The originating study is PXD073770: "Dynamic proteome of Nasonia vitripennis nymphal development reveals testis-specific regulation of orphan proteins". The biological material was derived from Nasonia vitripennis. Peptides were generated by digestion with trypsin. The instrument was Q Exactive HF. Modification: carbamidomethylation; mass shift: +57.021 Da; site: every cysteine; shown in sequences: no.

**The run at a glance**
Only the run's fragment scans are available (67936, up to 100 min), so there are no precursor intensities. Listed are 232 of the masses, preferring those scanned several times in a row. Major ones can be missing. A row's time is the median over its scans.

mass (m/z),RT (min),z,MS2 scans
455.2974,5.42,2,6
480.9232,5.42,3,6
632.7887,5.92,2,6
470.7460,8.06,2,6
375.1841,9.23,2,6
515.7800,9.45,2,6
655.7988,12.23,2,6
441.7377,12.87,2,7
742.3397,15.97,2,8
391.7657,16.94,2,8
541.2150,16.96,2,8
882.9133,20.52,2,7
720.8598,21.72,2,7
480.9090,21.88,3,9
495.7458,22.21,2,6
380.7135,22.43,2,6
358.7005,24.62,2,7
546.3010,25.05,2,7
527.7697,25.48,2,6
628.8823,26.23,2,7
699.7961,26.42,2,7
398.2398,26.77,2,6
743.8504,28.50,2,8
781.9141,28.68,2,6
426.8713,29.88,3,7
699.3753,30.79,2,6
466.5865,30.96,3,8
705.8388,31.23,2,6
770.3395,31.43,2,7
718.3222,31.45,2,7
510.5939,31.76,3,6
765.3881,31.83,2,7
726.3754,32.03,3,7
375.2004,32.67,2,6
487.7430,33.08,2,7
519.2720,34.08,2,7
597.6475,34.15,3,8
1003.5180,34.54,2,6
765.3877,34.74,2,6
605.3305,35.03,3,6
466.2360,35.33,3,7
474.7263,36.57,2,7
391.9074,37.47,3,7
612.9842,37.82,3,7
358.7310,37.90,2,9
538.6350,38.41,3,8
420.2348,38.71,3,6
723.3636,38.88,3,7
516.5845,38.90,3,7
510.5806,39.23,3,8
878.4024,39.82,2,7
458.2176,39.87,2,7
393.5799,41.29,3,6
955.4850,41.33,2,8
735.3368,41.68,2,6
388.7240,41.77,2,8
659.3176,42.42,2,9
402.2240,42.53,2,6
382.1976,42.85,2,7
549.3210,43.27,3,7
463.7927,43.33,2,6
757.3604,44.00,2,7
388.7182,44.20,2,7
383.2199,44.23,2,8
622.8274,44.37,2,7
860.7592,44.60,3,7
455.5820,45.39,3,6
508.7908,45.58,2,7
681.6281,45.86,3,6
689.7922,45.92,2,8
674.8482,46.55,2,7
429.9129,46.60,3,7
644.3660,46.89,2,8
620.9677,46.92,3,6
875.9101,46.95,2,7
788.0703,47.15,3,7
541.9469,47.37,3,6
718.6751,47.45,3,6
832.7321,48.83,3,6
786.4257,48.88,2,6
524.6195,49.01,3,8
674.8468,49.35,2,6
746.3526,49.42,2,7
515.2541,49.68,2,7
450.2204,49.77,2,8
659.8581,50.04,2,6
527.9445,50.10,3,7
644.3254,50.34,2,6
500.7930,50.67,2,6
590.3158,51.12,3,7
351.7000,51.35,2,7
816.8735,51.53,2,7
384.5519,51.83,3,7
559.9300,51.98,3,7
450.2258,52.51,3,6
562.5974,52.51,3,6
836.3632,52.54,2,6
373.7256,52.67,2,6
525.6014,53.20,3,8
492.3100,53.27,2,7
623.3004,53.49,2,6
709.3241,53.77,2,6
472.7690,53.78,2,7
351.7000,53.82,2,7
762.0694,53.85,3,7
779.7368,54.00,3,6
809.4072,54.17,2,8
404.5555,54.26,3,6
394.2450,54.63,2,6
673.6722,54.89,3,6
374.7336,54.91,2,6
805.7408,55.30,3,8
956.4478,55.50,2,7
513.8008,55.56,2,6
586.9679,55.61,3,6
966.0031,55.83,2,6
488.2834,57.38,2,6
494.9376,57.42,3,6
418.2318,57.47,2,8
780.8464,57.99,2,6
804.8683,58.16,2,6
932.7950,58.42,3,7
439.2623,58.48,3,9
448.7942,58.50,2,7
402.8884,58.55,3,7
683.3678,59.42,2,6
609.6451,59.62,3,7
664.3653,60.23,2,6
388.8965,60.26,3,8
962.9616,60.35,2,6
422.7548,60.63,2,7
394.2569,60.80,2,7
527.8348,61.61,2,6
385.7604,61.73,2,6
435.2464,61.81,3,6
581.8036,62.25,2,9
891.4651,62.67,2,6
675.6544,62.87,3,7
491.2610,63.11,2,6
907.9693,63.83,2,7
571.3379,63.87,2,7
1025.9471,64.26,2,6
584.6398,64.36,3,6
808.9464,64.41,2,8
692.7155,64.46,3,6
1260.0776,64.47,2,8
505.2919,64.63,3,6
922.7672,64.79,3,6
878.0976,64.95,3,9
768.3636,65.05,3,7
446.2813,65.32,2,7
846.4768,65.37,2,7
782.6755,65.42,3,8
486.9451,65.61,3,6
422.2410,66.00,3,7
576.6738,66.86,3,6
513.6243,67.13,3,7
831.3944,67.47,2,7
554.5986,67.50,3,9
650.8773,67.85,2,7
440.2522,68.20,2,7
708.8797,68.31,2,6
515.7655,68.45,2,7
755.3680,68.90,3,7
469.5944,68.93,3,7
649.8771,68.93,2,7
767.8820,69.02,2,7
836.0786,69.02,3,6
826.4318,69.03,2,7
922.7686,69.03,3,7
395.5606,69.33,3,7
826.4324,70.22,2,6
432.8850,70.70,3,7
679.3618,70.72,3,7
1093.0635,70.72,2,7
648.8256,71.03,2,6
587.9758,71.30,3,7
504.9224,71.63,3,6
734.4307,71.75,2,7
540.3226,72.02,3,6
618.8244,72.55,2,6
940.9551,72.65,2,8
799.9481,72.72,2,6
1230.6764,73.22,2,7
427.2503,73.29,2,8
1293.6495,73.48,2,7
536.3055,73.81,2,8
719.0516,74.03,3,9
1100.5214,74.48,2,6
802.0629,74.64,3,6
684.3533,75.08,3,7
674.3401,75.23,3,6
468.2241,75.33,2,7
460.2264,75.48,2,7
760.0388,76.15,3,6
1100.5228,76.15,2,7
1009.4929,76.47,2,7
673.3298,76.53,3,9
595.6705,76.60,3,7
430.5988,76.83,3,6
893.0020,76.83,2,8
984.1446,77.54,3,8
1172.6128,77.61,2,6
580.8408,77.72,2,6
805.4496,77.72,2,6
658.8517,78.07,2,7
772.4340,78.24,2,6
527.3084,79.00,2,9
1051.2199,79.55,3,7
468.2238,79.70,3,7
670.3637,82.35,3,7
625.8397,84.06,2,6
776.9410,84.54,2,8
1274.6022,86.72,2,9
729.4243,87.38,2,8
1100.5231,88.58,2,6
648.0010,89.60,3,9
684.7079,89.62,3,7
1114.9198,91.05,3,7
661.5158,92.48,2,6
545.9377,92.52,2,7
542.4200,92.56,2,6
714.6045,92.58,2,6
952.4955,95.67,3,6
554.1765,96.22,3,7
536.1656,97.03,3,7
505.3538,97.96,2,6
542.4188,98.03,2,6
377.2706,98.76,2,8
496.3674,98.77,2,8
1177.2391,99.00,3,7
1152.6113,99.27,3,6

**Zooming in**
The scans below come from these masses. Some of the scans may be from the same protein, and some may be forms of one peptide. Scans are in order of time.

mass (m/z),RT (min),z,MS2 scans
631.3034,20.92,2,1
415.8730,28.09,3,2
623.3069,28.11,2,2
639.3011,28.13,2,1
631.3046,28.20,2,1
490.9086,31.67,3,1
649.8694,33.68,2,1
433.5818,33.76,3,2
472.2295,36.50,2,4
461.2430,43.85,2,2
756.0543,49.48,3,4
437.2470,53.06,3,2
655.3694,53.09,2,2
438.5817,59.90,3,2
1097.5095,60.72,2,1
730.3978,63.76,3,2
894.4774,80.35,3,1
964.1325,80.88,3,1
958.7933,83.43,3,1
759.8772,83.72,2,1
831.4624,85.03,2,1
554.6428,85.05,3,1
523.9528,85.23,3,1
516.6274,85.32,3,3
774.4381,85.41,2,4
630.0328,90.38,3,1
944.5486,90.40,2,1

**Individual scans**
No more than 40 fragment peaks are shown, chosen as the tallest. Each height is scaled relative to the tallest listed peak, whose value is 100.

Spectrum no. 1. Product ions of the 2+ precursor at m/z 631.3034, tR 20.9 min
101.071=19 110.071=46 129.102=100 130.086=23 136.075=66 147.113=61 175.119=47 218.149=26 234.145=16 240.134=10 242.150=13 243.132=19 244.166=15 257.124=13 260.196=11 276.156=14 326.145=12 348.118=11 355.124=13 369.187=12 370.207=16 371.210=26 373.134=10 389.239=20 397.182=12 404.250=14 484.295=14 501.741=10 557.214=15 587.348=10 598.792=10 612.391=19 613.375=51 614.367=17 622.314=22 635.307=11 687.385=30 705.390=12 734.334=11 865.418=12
Call: STAHCW[+15.9949]ATIAK - 0.70; alternatively something else - 0.30
Source protein: ADP/ATP translocase (100117058, A0A7M7LMK5), if the peptide is right
Fragment matches:
- 129.102: y1-H2O
- 147.113: y1
- 110.071: imm(H)
- 687.385: y6-H2O
- 218.149: y2
- 130.086: y1-NH3
- 557.214: b5
- 705.390: y6
- 865.418: y7
- 397.182: b4
- 369.187: a4
- 501.741: y8 2+

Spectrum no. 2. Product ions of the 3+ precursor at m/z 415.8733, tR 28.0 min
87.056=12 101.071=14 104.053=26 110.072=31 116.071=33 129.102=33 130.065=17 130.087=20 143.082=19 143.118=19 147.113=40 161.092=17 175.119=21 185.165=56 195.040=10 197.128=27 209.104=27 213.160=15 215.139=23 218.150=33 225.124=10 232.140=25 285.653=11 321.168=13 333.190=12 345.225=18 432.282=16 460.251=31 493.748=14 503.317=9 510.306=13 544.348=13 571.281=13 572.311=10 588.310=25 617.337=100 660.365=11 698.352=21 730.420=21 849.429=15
Call: STAHCWATIAK - 0.99
Source protein: ADP/ATP translocase (100117058, A0A7M7LMK5)
Fragment matches:
- 147.113: y1
- 218.150: y2
- 129.102: y1-H2O
- 110.072: imm(H)
- 130.087: y1-NH3
- 161.092: a2
- 432.282: y4
- 849.429: y7
- 493.748: y8 2+
- 571.281: y10-NH3 2+
- 503.317: y5

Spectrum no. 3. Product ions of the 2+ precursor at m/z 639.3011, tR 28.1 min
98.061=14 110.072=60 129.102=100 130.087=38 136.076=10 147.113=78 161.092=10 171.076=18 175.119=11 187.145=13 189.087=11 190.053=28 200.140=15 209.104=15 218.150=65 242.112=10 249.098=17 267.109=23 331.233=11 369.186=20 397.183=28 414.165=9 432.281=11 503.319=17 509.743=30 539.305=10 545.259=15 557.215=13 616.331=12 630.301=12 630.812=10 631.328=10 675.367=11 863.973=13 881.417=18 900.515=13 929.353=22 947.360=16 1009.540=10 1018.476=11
Against scan 2, this peptide measures about 31.99 Da heavier. Shared peaks include scan 2's y1, y2, y4 and y5. Shifted by that mass, divided by the ion's charge: that scan's y7 to 881.417, y8 2+ to 509.743.
Call: STAHCW[+31.9898]ATIAK - 0.90
Source protein: ADP/ATP translocase (100117058, A0A7M7LMK5)
Fragment matches:
- 129.102: y1-H2O
- 147.113: y1
- 218.150: y2
- 110.072: imm(H)
- 130.087: y1-NH3
- 509.743: y8 2+
- 397.183: b4
- 929.353: b8-H2O
- 369.186: a4
- 171.076: b2-H2O
- 881.417: y7
- 503.319: y5
- 947.360: b8
- 200.140: y2-H2O
- 545.259: y9 2+
- 209.104: int AH
- 557.215: b5
- 630.301: prec-H2O 2+
- 331.233: y3
- 189.087: b2
- 1018.476: y8
- 432.281: y4
- 161.092: a2
- 242.112: b3-H2O

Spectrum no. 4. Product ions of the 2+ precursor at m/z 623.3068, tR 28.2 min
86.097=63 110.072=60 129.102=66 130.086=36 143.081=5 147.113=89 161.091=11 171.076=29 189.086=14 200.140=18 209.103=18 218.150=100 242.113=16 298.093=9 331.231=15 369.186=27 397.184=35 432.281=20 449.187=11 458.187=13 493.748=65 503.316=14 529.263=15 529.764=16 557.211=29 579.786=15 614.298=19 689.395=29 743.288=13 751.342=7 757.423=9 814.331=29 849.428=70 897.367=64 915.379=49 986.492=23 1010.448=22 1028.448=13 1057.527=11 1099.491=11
Same neutral mass as scan 2, at another charge and at about the same time. Shared peaks include scan 2's y1, y2, y4, y5, y7 and y8 2+.
Call: STAHCWATIAK - 0.99
Source protein: ADP/ATP translocase (100117058, A0A7M7LMK5)
Fragment matches:
- 218.150: y2
- 147.113: y1
- 849.428: y7
- 129.102: y1-H2O
- 493.748: y8 2+
- 897.367: b8-H2O
- 86.097: imm(L/I)
- 110.072: imm(H)
- 915.379: b8
- 130.086: y1-NH3
- 397.184: b4
- 689.395: y6
- 557.211: b5
- 814.331: b7
- 171.076: b2-H2O
- 369.186: a4
- 986.492: y8
- 1010.448: b9-H2O
- 432.281: y4
- 614.298: prec-H2O 2+
- 209.103: int AH
- 200.140: y2-H2O
- 242.113: b3-H2O
- 529.764: y9 2+ 13C
- 529.263: y9 2+
- 579.786: y10 2+
- 331.231: y3
- 503.316: y5
- 189.086: b2
- 743.288: b6
- 1028.448: b9
- 458.187: b8 2+
- 449.187: b8-H2O 2+
- 1099.491: b10
- 1057.527: y9
- 161.091: a2
- 298.093: int HC

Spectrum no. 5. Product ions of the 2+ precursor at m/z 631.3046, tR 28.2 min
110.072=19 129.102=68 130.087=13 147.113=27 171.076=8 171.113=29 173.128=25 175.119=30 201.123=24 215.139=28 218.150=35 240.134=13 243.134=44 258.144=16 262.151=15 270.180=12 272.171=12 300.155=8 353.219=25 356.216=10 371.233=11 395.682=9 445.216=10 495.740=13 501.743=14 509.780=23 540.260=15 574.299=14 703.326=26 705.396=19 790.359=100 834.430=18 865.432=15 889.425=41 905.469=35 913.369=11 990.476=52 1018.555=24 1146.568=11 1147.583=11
Relative to scan 4, the neutral mass is about 16.00 Da heavier. Recurring here: scan 4's y1 and y2. Shifted by that mass, divided by the ion's charge: scan 4's y6 to 705.396, y7 to 865.432, y8 2+ to 501.743.
Call: STAHCW[+15.9949]ATIAK - 0.70; alternatively something else - 0.30
Source protein: ADP/ATP translocase (100117058, A0A7M7LMK5), if the peptide is right
Fragment matches:
- 129.102: y1-H2O
- 218.150: y2
- 147.113: y1
- 201.123: y2-NH3
- 705.396: y6
- 110.072: imm(H)
- 865.432: y7
- 501.743: y8 2+
- 130.087: y1-NH3
- 913.369: b8-H2O
- 171.076: b2-H2O

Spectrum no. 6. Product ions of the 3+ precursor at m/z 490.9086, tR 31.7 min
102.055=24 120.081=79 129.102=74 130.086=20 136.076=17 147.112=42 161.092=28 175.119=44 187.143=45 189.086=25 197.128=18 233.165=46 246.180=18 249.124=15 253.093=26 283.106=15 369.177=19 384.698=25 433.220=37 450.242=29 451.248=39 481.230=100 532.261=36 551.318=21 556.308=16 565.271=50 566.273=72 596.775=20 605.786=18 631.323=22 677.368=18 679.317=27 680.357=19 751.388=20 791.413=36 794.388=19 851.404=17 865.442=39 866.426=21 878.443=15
Call: IFEDTPHVGHYR - 0.99
Source protein: Transmembrane protein 53 (100122957, A0A7M7ISZ8)
Fragment matches:
- 120.081: imm(F)
- 233.165: a2
- 175.119: y1
- 865.442: y7
- 433.220: y7 2+
- 532.261: y4
- 679.317: y11 2+
- 384.698: y6 2+
- 102.055: imm(E)
- 631.323: y5
- 596.775: y10-H2O 2+
- 605.786: y10 2+
- 136.076: imm(Y)

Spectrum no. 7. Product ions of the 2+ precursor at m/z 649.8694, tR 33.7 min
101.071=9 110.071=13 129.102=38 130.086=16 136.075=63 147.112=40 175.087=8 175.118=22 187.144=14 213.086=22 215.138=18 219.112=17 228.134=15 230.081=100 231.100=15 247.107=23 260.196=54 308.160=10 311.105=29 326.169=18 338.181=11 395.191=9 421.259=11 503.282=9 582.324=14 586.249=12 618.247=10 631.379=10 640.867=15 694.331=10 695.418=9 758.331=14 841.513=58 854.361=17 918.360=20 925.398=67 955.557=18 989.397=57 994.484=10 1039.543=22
Call: ETLNPIKQDIK - 0.99
Source protein: Inorganic pyrophosphatase (100120530, A0A7M7G924)
Fragment matches:
- 841.513: y7
- 260.196: y2
- 147.112: y1
- 129.102: y1-H2O
- 1039.543: b9
- 213.086: b2-H2O
- 955.557: y8
- 326.169: b3-H2O
- 130.086: y1-NH3
- 640.867: prec-H2O 2+
- 231.100: b2
- 582.324: int PIKQD
- 421.259: y7 2+
- 631.379: y5
- 101.071: imm(Q)
- 503.282: y4

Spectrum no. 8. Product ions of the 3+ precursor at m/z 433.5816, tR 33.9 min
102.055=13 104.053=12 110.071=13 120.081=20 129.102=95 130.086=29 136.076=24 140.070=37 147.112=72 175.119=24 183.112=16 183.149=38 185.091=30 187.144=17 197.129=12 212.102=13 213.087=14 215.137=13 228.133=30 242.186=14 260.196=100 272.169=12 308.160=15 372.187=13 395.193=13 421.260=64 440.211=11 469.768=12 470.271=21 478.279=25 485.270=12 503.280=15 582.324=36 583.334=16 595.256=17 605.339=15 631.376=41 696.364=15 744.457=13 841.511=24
Same neutral mass as scan 7, at another charge and at about the same time. Recurring here: that scan's y1, y2, y4, y5, y7 and y7 2+.
Call: ETLNPIKQDIK - 0.99
Source protein: Inorganic pyrophosphatase (100120530, A0A7M7G924)
Fragment matches:
- 260.196: y2
- 129.102: y1-H2O
- 147.112: y1
- 421.260: y7 2+
- 631.376: y5
- 582.324: int PIKQD
- 228.133: int LN
- 130.086: y1-NH3
- 478.279: y8 2+
- 841.511: y7
- 187.144: int TL-CO
- 503.280: y4
- 213.087: b2-H2O
- 242.186: y2-H2O
- 372.187: int KQD
- 102.055: a1
- 212.102: int NP
- 215.137: int TL
- 744.457: y6
- 485.270: y4-H2O
- 469.768: y8-NH3 2+
- 197.129: int TL-H2O
- 440.211: b4-H2O

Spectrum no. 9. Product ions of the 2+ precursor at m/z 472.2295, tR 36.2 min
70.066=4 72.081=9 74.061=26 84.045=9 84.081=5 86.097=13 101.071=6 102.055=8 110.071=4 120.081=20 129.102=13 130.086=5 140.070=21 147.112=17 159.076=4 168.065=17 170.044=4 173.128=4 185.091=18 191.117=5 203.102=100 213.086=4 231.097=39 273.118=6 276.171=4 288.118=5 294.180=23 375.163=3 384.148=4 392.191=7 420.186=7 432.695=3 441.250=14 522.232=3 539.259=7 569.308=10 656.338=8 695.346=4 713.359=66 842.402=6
Call: TEGSGAFFK - 0.99
Source protein: ADP/ATP translocase (100117058, A0A7M7LMK5)
Fragment matches:
- 203.102: a2
- 713.359: y7
- 231.097: b2
- 74.061: a1
- 294.180: y2
- 120.081: imm(F)
- 147.112: y1
- 441.250: y3
- 129.102: y1-H2O
- 569.308: y5
- 84.045: imm(E-H2O)
- 656.338: y6
- 102.055: imm(E)
- 273.118: int GSGA
- 842.402: y8
- 84.081: imm(K-NH3)
- 288.118: b3
- 130.086: y1-NH3
- 695.346: y7-H2O
- 213.086: b2-H2O
- 276.171: y2-H2O

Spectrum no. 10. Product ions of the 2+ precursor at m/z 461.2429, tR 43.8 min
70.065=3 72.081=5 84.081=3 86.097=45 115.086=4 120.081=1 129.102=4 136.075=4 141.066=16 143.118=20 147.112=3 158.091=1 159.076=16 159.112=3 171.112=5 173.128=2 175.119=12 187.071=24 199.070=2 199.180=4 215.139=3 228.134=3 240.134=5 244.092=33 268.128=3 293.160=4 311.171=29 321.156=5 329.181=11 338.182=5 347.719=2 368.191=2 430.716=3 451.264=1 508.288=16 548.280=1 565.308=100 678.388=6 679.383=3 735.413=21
Call: ADGLGGLYR - 0.99
Source protein: ADP/ATP translocase (100117058, A0A7M7LMK5)
Fragment matches:
- 565.308: y5
- 86.097: imm(L/I)
- 244.092: b3
- 187.071: b2
- 735.413: y7
- 143.118: int GL-CO
- 159.076: a2
- 508.288: y4
- 175.119: y1
- 678.388: y6
- 171.112: int GL
- 321.156: y2-NH3
- 338.182: y2
- 136.075: imm(Y)
- 228.134: int GLG
- 451.264: y3
- 158.091: y1-NH3
- 548.280: y5-NH3

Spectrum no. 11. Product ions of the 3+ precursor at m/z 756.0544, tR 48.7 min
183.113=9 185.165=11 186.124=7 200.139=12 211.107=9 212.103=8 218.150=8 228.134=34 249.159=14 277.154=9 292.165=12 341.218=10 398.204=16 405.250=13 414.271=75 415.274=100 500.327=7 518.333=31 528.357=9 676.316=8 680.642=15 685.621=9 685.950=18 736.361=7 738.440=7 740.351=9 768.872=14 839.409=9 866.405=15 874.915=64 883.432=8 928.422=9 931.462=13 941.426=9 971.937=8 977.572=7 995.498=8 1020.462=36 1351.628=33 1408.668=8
Call: IYKIPDGKPENQFAFNGEAK - 0.90
Source protein: Inorganic pyrophosphatase (100120530, A0A7M7G924)
Fragment matches:
- 874.915: y16 2+
- 1351.628: y12
- 518.333: b4
- 398.204: int PDGK
- 866.405: y8-NH3
- 768.872: y14 2+
- 249.159: a2
- 931.462: y17 2+
- 405.250: b3
- 200.139: y2-H2O
- 277.154: b2
- 218.150: y2
- 676.316: y12 2+
- 995.498: y18 2+
- 883.432: y8
- 736.361: y7
- 500.327: b4-H2O

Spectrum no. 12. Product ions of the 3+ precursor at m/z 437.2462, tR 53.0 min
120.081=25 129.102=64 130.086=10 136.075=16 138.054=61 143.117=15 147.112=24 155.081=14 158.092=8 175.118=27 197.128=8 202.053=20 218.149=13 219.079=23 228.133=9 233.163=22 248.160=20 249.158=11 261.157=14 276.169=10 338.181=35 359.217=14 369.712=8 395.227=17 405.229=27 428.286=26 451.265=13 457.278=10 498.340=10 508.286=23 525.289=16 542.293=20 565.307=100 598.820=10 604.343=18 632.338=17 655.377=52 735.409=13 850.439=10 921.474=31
Compared with scan 10, this peptide measures about 388.25 Da heavier. The peaks in common include that scan's y1, y2, y3, y4, y5 and y7. Shifted by that mass: that scan's b3 to 632.338 (b6 here).
Call: IFKADGLGGLYR - 0.99
Source protein: ADP/ATP translocase (100117058, A0A7M7LMK5)
Fragment matches:
- 565.307: y5
- 338.181: y2
- 921.474: y9
- 175.118: y1
- 120.081: imm(F)
- 508.286: y4
- 233.163: a2
- 604.343: a6
- 632.338: b6
- 525.289: y10 2+
- 136.075: imm(Y)
- 261.157: b2
- 451.265: y3
- 735.409: y7
- 598.820: y11 2+
- 276.169: int FK
- 850.439: y8
- 228.133: int GLG
- 158.092: y1-NH3

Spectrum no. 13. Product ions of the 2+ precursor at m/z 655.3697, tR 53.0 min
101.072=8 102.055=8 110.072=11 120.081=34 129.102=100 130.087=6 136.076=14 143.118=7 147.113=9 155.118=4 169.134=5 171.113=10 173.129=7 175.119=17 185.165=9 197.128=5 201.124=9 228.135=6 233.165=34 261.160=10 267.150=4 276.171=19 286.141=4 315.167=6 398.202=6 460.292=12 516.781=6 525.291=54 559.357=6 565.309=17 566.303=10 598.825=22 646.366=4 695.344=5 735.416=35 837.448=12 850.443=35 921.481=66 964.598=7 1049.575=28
Same neutral mass as scan 12, in a different charge state and at about the same time. Shared peaks include scan 12's b2, y1, y5, y7, y8, y9, y10 2+ and y11 2+.
Call: IFKADGLGGLYR - 0.99
Source protein: ADP/ATP translocase (100117058, A0A7M7LMK5)
Fragment matches:
- 921.481: y9
- 525.291: y10 2+
- 735.416: y7
- 850.443: y8
- 120.081: imm(F)
- 233.165: a2
- 1049.575: y10
- 598.825: y11 2+
- 276.171: int FK
- 175.119: y1
- 565.309: y5
- 136.076: imm(Y)
- 460.292: b4
- 171.113: int GL
- 261.160: b2
- 143.118: int GL-CO
- 228.135: int GLG
- 315.167: int KAD
- 516.781: y10-NH3 2+
- 646.366: prec-H2O 2+
- 286.141: int DGL

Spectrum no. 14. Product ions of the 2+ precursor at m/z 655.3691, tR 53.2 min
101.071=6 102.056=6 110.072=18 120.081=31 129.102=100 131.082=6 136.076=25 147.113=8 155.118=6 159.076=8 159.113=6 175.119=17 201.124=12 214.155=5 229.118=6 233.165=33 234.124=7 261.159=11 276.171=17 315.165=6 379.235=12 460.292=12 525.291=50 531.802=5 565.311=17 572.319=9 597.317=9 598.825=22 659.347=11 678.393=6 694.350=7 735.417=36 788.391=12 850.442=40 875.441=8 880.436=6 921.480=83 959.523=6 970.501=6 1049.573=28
The same precursor as scan 13 and at about the same time. Recurring here: scan 13's y1, y5, y7, y8, y9, y10, y10 2+ and y11 2+.
Call: IFKADGLGGLYR - 0.99
Source protein: ADP/ATP translocase (100117058, A0A7M7LMK5)
Fragment matches:
- 921.480: y9
- 525.291: y10 2+
- 850.442: y8
- 735.417: y7
- 233.165: a2
- 120.081: imm(F)
- 1049.573: y10
- 136.076: imm(Y)
- 598.825: y11 2+
- 175.119: y1
- 276.171: int FK
- 565.311: y5
- 460.292: b4
- 261.159: b2
- 678.393: y6
- 315.165: int KAD

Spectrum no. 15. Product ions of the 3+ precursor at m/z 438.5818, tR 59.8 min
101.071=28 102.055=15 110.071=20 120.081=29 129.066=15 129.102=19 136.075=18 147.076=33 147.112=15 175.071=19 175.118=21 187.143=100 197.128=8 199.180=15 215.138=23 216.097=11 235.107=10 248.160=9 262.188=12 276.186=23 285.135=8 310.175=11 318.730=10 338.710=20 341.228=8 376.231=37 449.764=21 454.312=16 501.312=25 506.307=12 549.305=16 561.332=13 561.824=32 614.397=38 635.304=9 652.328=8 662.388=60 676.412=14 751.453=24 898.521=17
Call: SSQLFHLNLVR - 0.99
Source protein: Transmembrane protein 53 (100122957, A0A7M7ISZ8)
Fragment matches:
- 614.397: y5
- 376.231: y6 2+
- 147.076: a2
- 561.824: y9-NH3 2+
- 120.081: imm(F)
- 101.071: imm(Q)
- 501.312: y4
- 751.453: y6
- 175.118: y1
- 449.764: y7 2+
- 110.071: imm(H)
- 175.071: b2
- 898.521: y7
- 506.307: y8 2+

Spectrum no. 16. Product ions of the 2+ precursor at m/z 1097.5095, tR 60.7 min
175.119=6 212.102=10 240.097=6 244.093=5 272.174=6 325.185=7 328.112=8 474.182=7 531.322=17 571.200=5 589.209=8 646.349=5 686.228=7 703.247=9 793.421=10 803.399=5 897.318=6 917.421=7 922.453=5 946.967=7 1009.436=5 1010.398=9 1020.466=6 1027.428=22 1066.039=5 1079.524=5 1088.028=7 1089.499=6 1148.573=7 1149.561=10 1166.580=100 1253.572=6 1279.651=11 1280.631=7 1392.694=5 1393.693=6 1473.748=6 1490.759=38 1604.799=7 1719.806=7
Call: unknown

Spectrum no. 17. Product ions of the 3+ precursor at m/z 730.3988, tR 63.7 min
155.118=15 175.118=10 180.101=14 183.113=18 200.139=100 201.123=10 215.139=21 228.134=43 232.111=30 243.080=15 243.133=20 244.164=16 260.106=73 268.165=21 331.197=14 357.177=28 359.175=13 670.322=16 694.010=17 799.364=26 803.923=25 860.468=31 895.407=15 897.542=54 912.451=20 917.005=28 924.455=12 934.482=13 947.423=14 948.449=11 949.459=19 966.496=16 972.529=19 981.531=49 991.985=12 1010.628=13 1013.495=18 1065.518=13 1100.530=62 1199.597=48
Call: NIELLTEDNHLPIIKDSPK - 0.90
Source protein: Transmembrane protein 53 (100122957, A0A7M7ISZ8)
Fragment matches:
- 200.139: a2
- 897.542: y8
- 981.531: y17 2+
- 228.134: b2
- 860.468: y15 2+
- 357.177: b3
- 917.005: y16 2+
- 803.923: y14 2+
- 215.139: int LT
- 243.133: int IE
- 972.529: y17-H2O 2+
- 244.164: y2
- 331.197: y3
- 1010.628: y9
Looks chimeric with: VCVSTIESGFMTK [z=2] - b2 260.106, b3 359.175, y6 670.322, y7 799.364, y8 912.451, y9 1013.495, y10 1100.530, y11 1199.597

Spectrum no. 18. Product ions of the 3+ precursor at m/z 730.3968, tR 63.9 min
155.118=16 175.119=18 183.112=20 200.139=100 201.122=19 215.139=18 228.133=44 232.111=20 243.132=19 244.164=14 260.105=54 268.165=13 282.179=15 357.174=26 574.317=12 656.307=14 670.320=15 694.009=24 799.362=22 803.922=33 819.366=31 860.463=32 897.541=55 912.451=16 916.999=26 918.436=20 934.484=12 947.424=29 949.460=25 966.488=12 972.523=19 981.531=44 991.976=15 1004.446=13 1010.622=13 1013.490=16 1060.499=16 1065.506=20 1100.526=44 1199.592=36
Same precursor as scan 17 and at about the same time. Shared peaks include scan 17's b3, y2, y8, y9, y14 2+, y15 2+, y16 2+ and y17 2+.
Call: NIELLTEDNHLPIIKDSPK - 0.90
Source protein: Transmembrane protein 53 (100122957, A0A7M7ISZ8)
Fragment matches:
- 200.139: a2
- 897.541: y8
- 981.531: y17 2+
- 228.133: b2
- 803.922: y14 2+
- 860.463: y15 2+
- 916.999: y16 2+
- 357.174: b3
- 243.132: int IE
- 972.523: y17-H2O 2+
- 215.139: int LT
- 244.164: y2
- 1010.622: y9
- 574.317: y5
Looks chimeric with: VCVSTIESGFMTK [z=2] - b2 260.105, y6 670.320, y7 799.362, y8 912.451, y9 1013.490, y10 1100.526, y11 1199.592

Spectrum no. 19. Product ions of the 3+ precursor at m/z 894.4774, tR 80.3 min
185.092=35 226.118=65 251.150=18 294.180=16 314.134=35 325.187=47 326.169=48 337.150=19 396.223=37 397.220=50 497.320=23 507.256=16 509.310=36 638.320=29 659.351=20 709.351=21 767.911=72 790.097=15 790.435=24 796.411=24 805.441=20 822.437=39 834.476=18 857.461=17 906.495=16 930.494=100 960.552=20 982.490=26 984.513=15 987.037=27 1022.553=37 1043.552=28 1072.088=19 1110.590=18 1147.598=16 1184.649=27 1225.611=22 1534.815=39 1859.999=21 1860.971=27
Call: SPEPQVALPIDPIVDKWHYVHLQ - 0.99
Source protein: Inorganic pyrophosphatase (100120530, A0A7M7G924)
Fragment matches:
- 930.494: y15 2+
- 767.911: y12 2+
- 226.118: int PQ
- 397.220: y3
- 326.169: int PID
- 325.187: int PQV
- 822.437: b8
- 1534.815: y12
- 396.223: int PQVA
- 1022.553: y17 2+
- 509.310: int PQVAL
- 314.134: b3
- 185.092: b2
- 638.320: b6
- 1184.649: y20 2+
- 987.037: y16 2+
- 982.490: y7
- 796.411: y6
- 790.435: y20 3+ 13C
- 1225.611: y9
- 709.351: b7
- 659.351: y5
- 1072.088: y18 2+
- 1110.590: y8
- 251.150: int HL
- 1147.598: b11
- 790.097: y20 3+

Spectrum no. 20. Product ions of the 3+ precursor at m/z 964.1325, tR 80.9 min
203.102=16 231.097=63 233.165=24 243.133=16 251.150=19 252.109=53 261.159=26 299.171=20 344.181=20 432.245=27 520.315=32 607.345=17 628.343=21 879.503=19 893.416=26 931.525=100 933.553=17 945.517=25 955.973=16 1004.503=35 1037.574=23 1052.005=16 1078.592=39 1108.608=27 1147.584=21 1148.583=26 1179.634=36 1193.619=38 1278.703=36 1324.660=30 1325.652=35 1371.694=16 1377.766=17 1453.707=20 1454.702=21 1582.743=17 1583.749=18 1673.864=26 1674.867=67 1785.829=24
Call: LFFQNENSPISPM[+15.9949]HDIPLFADEANK - 0.60; alternatively something else - 0.40
Source protein: Inorganic pyrophosphatase (100120530, A0A7M7G924), if the peptide is right
Fragment matches:
- 1004.503: y9
- 893.416: b7
- 261.159: b2
- 233.165: a2
- 955.973: y17 2+

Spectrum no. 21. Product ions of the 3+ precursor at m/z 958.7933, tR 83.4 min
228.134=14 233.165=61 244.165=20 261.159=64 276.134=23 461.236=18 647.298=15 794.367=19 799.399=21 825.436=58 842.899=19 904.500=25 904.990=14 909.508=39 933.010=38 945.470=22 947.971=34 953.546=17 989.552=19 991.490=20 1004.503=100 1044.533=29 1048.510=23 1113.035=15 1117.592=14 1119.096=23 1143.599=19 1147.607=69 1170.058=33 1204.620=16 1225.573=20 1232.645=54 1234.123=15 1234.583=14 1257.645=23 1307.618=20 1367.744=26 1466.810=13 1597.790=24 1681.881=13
Call: LFFQNENSPISPMHDIPLFADEANK - 0.99
Source protein: Inorganic pyrophosphatase (100120530, A0A7M7G924)
Fragment matches:
- 1004.503: y9
- 261.159: b2
- 233.165: a2
- 947.971: y17 2+
- 1170.058: y21 2+
- 1597.790: y14
- 276.134: int FQ
- 1048.510: y19 2+
- 799.399: y14 2+
- 1225.573: y22-NH3 2+
- 1307.618: b23 2+
- 991.490: y18 2+
- 842.899: y15 2+
- 794.367: y7
- 461.236: y4
- 647.298: y6
- 1113.035: y20 2+
- 1117.592: y10

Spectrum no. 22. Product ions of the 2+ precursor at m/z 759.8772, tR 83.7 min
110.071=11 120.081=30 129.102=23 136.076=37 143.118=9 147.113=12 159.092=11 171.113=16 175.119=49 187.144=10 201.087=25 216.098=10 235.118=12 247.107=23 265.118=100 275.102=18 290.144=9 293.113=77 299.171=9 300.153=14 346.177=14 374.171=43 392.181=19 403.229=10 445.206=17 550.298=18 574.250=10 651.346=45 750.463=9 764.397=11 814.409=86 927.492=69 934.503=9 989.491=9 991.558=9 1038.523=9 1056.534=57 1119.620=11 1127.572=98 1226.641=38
Call: EYVAELYTFLDR - 0.99
Source protein: Transmembrane protein 53 (100122957, A0A7M7ISZ8)
Fragment matches:
- 265.118: a2
- 1127.572: y9
- 814.409: y6
- 293.113: b2
- 927.492: y7
- 1056.534: y8
- 175.119: y1
- 651.346: y5
- 374.171: b3-H2O
- 1226.641: y10
- 136.076: imm(Y)
- 120.081: imm(F)
- 201.087: int AE
- 392.181: b3
- 275.102: b2-H2O
- 550.298: y4
- 445.206: b4-H2O
- 171.113: int VA
- 300.153: int VAE
- 574.250: b5-H2O
- 403.229: y3
- 143.118: int VA-CO
- 1038.523: y8-H2O
- 290.144: y2

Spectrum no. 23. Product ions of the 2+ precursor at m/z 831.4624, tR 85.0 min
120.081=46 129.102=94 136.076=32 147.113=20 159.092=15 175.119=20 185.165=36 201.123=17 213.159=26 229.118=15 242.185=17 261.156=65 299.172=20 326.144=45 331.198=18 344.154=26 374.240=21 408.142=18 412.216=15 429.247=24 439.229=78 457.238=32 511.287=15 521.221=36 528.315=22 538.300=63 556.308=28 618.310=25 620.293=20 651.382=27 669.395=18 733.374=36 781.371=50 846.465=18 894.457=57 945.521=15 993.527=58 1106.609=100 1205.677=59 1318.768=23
Call: GTGGALVLVLYDEIKN - 0.99
Source protein: ADP/ATP translocase (100117058, A0A7M7LMK5)
Fragment matches:
- 1106.609: y9
- 439.229: b6-H2O
- 261.156: y2
- 538.300: b7-H2O
- 1205.677: y10
- 993.527: y8
- 894.457: y7
- 781.371: y6
- 326.144: b5-H2O
- 185.165: int LV-CO
- 521.221: int LYDE
- 457.238: b6
- 136.076: imm(Y)
- 556.308: b7
- 651.382: b8-H2O
- 213.159: int LV
- 344.154: b5
- 618.310: y5
- 429.247: a6
- 1318.768: y11
- 528.315: a7
- 374.240: y3
- 299.172: int GGAL
- 669.395: b8
- 408.142: int YDE
- 242.185: int IK

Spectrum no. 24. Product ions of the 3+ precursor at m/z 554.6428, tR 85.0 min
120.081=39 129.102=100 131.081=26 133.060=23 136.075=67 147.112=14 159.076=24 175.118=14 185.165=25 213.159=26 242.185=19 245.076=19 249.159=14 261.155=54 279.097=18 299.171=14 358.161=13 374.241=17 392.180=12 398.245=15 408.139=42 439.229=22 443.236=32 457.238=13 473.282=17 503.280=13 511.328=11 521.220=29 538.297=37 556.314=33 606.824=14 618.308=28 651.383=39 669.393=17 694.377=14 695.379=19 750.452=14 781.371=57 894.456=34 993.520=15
Same neutral mass as scan 23, in a different charge state and at about the same time. Recurring here: scan 23's b7, b8, y2, y3, y5, y6, y7 and y8.
Call: GTGGALVLVLYDEIKN - 0.99
Source protein: ADP/ATP translocase (100117058, A0A7M7LMK5)
Fragment matches:
- 136.075: imm(Y)
- 781.371: y6
- 261.155: y2
- 408.139: int YDE
- 651.383: b8-H2O
- 538.297: b7-H2O
- 894.456: y7
- 556.314: b7
- 521.220: int LYDE
- 618.308: y5
- 131.081: y2 2+
- 213.159: int LV
- 185.165: int LV-CO
- 159.076: b2
- 133.060: y1
- 439.229: b6-H2O
- 245.076: int DE
- 242.185: int IK
- 279.097: int YD
- 669.393: b8
- 374.241: y3
- 993.520: y8
- 750.452: b9-H2O
- 299.171: int GGAL
- 457.238: b6
- 503.280: y4
- 358.161: int DEI
- 392.180: int LYD

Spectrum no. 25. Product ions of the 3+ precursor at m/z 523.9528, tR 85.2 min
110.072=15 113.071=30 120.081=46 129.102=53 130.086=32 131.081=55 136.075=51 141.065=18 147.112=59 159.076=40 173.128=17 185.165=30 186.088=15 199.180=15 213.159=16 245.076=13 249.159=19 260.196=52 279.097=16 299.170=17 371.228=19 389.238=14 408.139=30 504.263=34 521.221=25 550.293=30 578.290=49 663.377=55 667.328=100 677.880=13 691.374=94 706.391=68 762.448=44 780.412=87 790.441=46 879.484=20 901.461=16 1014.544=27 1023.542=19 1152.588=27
Call: unassigned

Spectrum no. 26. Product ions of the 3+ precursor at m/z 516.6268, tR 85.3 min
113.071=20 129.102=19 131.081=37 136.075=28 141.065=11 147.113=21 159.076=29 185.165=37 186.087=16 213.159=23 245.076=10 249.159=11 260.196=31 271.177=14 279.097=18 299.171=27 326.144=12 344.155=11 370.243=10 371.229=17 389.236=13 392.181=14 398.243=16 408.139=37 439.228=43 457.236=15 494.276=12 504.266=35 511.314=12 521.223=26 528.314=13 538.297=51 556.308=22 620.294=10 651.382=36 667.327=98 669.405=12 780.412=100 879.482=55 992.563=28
Against scan 24, the neutral mass is about 114.05 Da lighter. Shared peaks include scan 24's b2, b6 and b7. Shifted by that mass: that scan's y2 to 147.113 (y1 here), y3 to 260.196 (y2 here), y4 to 389.236 (y3 here), y5 to 504.266 (y4 here), y6 to 667.327 (y5 here).
Call: GTGGALVLVLYDEIK - 0.99
Source protein: ADP/ATP translocase (100117058, A0A7M7LMK5)
Fragment matches:
- 780.412: y6
- 667.327: y5
- 879.482: y7
- 538.297: b7-H2O
- 439.228: b6-H2O
- 408.139: int YDE
- 131.081: a2
- 185.165: int LV-CO
- 651.382: b8-H2O
- 504.266: y4
- 260.196: y2
- 159.076: b2
- 136.075: imm(Y)
- 992.563: y8
- 299.171: int GGAL
- 521.223: int LYDE
- 213.159: int LV
- 556.308: b7
- 147.113: y1
- 129.102: y1-H2O
- 279.097: int YD
- 371.229: y3-H2O
- 186.087: int GGA
- 457.236: b6
- 392.181: int LYD
- 389.236: y3
- 528.314: a7
- 326.144: b5-H2O
- 141.065: b2-H2O
- 344.155: b5
- 245.076: int DE

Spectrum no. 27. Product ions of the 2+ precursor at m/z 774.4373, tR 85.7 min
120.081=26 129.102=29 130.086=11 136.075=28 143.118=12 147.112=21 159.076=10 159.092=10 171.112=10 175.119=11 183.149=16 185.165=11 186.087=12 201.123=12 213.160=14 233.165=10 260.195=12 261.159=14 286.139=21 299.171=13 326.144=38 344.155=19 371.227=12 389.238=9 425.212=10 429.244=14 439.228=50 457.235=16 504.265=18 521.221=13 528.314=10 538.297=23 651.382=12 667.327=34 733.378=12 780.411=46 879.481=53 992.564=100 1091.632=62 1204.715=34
The same neutral mass as scan 26, at another charge and at about the same time. The peaks in common include scan 26's y1, y2, y3, y4, y5, y6, y7 and y8.
Call: GTGGALVLVLYDEIK - 0.99
Source protein: ADP/ATP translocase (100117058, A0A7M7LMK5)
Fragment matches:
- 992.564: y8
- 1091.632: y9
- 879.481: y7
- 439.228: b6-H2O
- 780.411: y6
- 326.144: b5-H2O
- 1204.715: y10
- 667.327: y5
- 129.102: y1-H2O
- 136.075: imm(Y)
- 538.297: b7-H2O
- 147.112: y1
- 344.155: b5
- 504.265: y4
- 457.235: b6
- 429.244: a6
- 213.160: int LV
- 521.221: int LYDE
- 299.171: int GGAL
- 260.195: y2
- 371.227: y3-H2O
- 651.382: b8-H2O
- 186.087: int GGA
- 130.086: y1-NH3
- 185.165: int LV-CO
- 159.076: b2
- 389.238: y3

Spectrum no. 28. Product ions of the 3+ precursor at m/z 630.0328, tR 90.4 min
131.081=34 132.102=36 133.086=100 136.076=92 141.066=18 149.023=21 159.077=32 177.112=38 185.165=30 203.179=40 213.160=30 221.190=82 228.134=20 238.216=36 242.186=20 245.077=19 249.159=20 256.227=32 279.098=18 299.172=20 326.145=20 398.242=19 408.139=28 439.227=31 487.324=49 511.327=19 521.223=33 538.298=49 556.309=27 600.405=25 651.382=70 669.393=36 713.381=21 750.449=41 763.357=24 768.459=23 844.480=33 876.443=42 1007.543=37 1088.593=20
Compared with scan 23, this peptide measures about 226.17 Da heavier. Shared peaks include that scan's b7 and b8. Shifted by that mass: that scan's y2 to 487.324 (y4 here), y3 to 600.405 (y5 here), y5 to 844.480 (y7 here), y6 to 1007.543 (y8 here).
Call: GTGGALVLVLYDEIKNLL - 0.99
Source protein: ADP/ATP translocase (100117058, A0A7M7LMK5)
Fragment matches:
- 136.076: imm(Y)
- 651.382: b8-H2O
- 538.298: b7-H2O
- 487.324: y4
- 750.449: b9-H2O
- 1007.543: y8
- 132.102: y1
- 669.393: b8
- 131.081: a2
- 521.223: int LYDE
- 844.480: y7
- 159.077: b2
- 439.227: b6-H2O
- 213.160: int LV
- 185.165: int LV-CO
- 408.139: int YDE
- 556.309: b7
- 600.405: y5
- 768.459: b9
- 242.186: int IK
- 228.134: int NL
- 299.172: int GGAL
- 326.145: b5-H2O
- 245.077: int DE
- 141.066: b2-H2O
- 279.098: int YD

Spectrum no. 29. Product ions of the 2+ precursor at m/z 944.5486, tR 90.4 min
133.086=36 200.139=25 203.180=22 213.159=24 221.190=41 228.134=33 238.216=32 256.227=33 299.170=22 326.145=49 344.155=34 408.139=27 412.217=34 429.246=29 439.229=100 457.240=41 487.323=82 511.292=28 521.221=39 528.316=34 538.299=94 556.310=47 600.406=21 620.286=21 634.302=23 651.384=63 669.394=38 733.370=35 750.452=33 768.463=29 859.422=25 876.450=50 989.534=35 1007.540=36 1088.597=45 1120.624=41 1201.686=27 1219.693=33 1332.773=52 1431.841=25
The same neutral mass as scan 28, at another charge and at about the same time. Shared peaks include that scan's b7, b8, b9, y4, y5 and y8.
Call: GTGGALVLVLYDEIKNLL - 0.90
Source protein: ADP/ATP translocase (100117058, A0A7M7LMK5)
Fragment matches:
- 439.229: b6-H2O
- 538.299: b7-H2O
- 487.323: y4
- 651.384: b8-H2O
- 1332.773: y11
- 326.145: b5-H2O
- 556.310: b7
- 457.240: b6
- 1120.624: y9
- 521.221: int LYDE
- 669.394: b8
- 1007.540: y8
- 989.534: y8-H2O
- 344.155: b5
- 528.316: a7
- 1219.693: y10
- 750.452: b9-H2O
- 228.134: int NL
- 429.246: a6
- 768.463: b9
- 1201.686: y10-H2O
- 408.139: int YDE
- 1431.841: y12
- 200.139: int NL-CO
- 213.159: int LV
- 299.170: int GGAL
- 600.406: y5

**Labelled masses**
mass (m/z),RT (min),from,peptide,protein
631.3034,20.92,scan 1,STAHCW[+15.9949]ATIAK (uncertain),"ADP/ATP translocase (A0A7M7LMK5), if the peptide is right"
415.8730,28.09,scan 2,STAHCWATIAK,ADP/ATP translocase (A0A7M7LMK5)
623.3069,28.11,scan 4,STAHCWATIAK,ADP/ATP translocase (A0A7M7LMK5)
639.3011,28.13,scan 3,STAHCW[+31.9898]ATIAK,ADP/ATP translocase (A0A7M7LMK5)
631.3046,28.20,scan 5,STAHCW[+15.9949]ATIAK (uncertain),"ADP/ATP translocase (A0A7M7LMK5), if the peptide is right"
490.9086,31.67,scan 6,IFEDTPHVGHYR,Transmembrane protein 53 (A0A7M7ISZ8)
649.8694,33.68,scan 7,ETLNPIKQDIK,Inorganic pyrophosphatase (A0A7M7G924)
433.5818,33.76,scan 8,ETLNPIKQDIK,Inorganic pyrophosphatase (A0A7M7G924)
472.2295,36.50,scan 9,TEGSGAFFK,ADP/ATP translocase (A0A7M7LMK5)
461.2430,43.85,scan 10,ADGLGGLYR,ADP/ATP translocase (A0A7M7LMK5)
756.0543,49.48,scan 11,IYKIPDGKPENQFAFNGEAK,Inorganic pyrophosphatase (A0A7M7G924)
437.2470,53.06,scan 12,IFKADGLGGLYR,ADP/ATP translocase (A0A7M7LMK5)
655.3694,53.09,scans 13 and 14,IFKADGLGGLYR,ADP/ATP translocase (A0A7M7LMK5)
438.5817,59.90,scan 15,SSQLFHLNLVR,Transmembrane protein 53 (A0A7M7ISZ8)
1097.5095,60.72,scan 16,unassigned,-
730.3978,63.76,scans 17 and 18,NIELLTEDNHLPIIKDSPK,Transmembrane protein 53 (A0A7M7ISZ8)
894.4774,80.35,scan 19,SPEPQVALPIDPIVDKWHYVHLQ,Inorganic pyrophosphatase (A0A7M7G924)
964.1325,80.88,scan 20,LFFQNENSPISPM[+15.9949]HDIPLFADEANK (uncertain),"Inorganic pyrophosphatase (A0A7M7G924), if the peptide is right"
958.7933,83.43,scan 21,LFFQNENSPISPMHDIPLFADEANK,Inorganic pyrophosphatase (A0A7M7G924)
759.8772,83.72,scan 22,EYVAELYTFLDR,Transmembrane protein 53 (A0A7M7ISZ8)
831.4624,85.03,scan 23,GTGGALVLVLYDEIKN,ADP/ATP translocase (A0A7M7LMK5)
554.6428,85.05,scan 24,GTGGALVLVLYDEIKN,ADP/ATP translocase (A0A7M7LMK5)
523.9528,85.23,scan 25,unassigned,-
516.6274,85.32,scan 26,GTGGALVLVLYDEIK,ADP/ATP translocase (A0A7M7LMK5)
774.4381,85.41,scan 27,GTGGALVLVLYDEIK,ADP/ATP translocase (A0A7M7LMK5)
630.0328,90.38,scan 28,GTGGALVLVLYDEIKNLL,ADP/ATP translocase (A0A7M7LMK5)
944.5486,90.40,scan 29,GTGGALVLVLYDEIKNLL,ADP/ATP translocase (A0A7M7LMK5)

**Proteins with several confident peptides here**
- Scans 2, 3, 4, 9, 10, 12, 13, 14, 23, 24, 26, 27, 28 and 29: 7 peptides of ADP/ATP translocase (100117058, A0A7M7LMK5). These scans cover residues 166-177, 255-274 and 283-300 of its 300 residues. Scans 1 and 5 may belong here too.
- Scans 6, 15, 17, 18 and 22: 4 peptides of Transmembrane protein 53 (100122957, A0A7M7ISZ8). These scans cover residues 51-69, 236-246, 283-294 and 299-310 of its 324 residues.
- Scans 7, 8, 11, 19 and 21: 4 peptides of Inorganic pyrophosphatase (100120530, A0A7M7G924). These scans cover residues 72-96, 118-128, 246-265 and 320-342 of its 342 residues. Scan 20 may belong here too.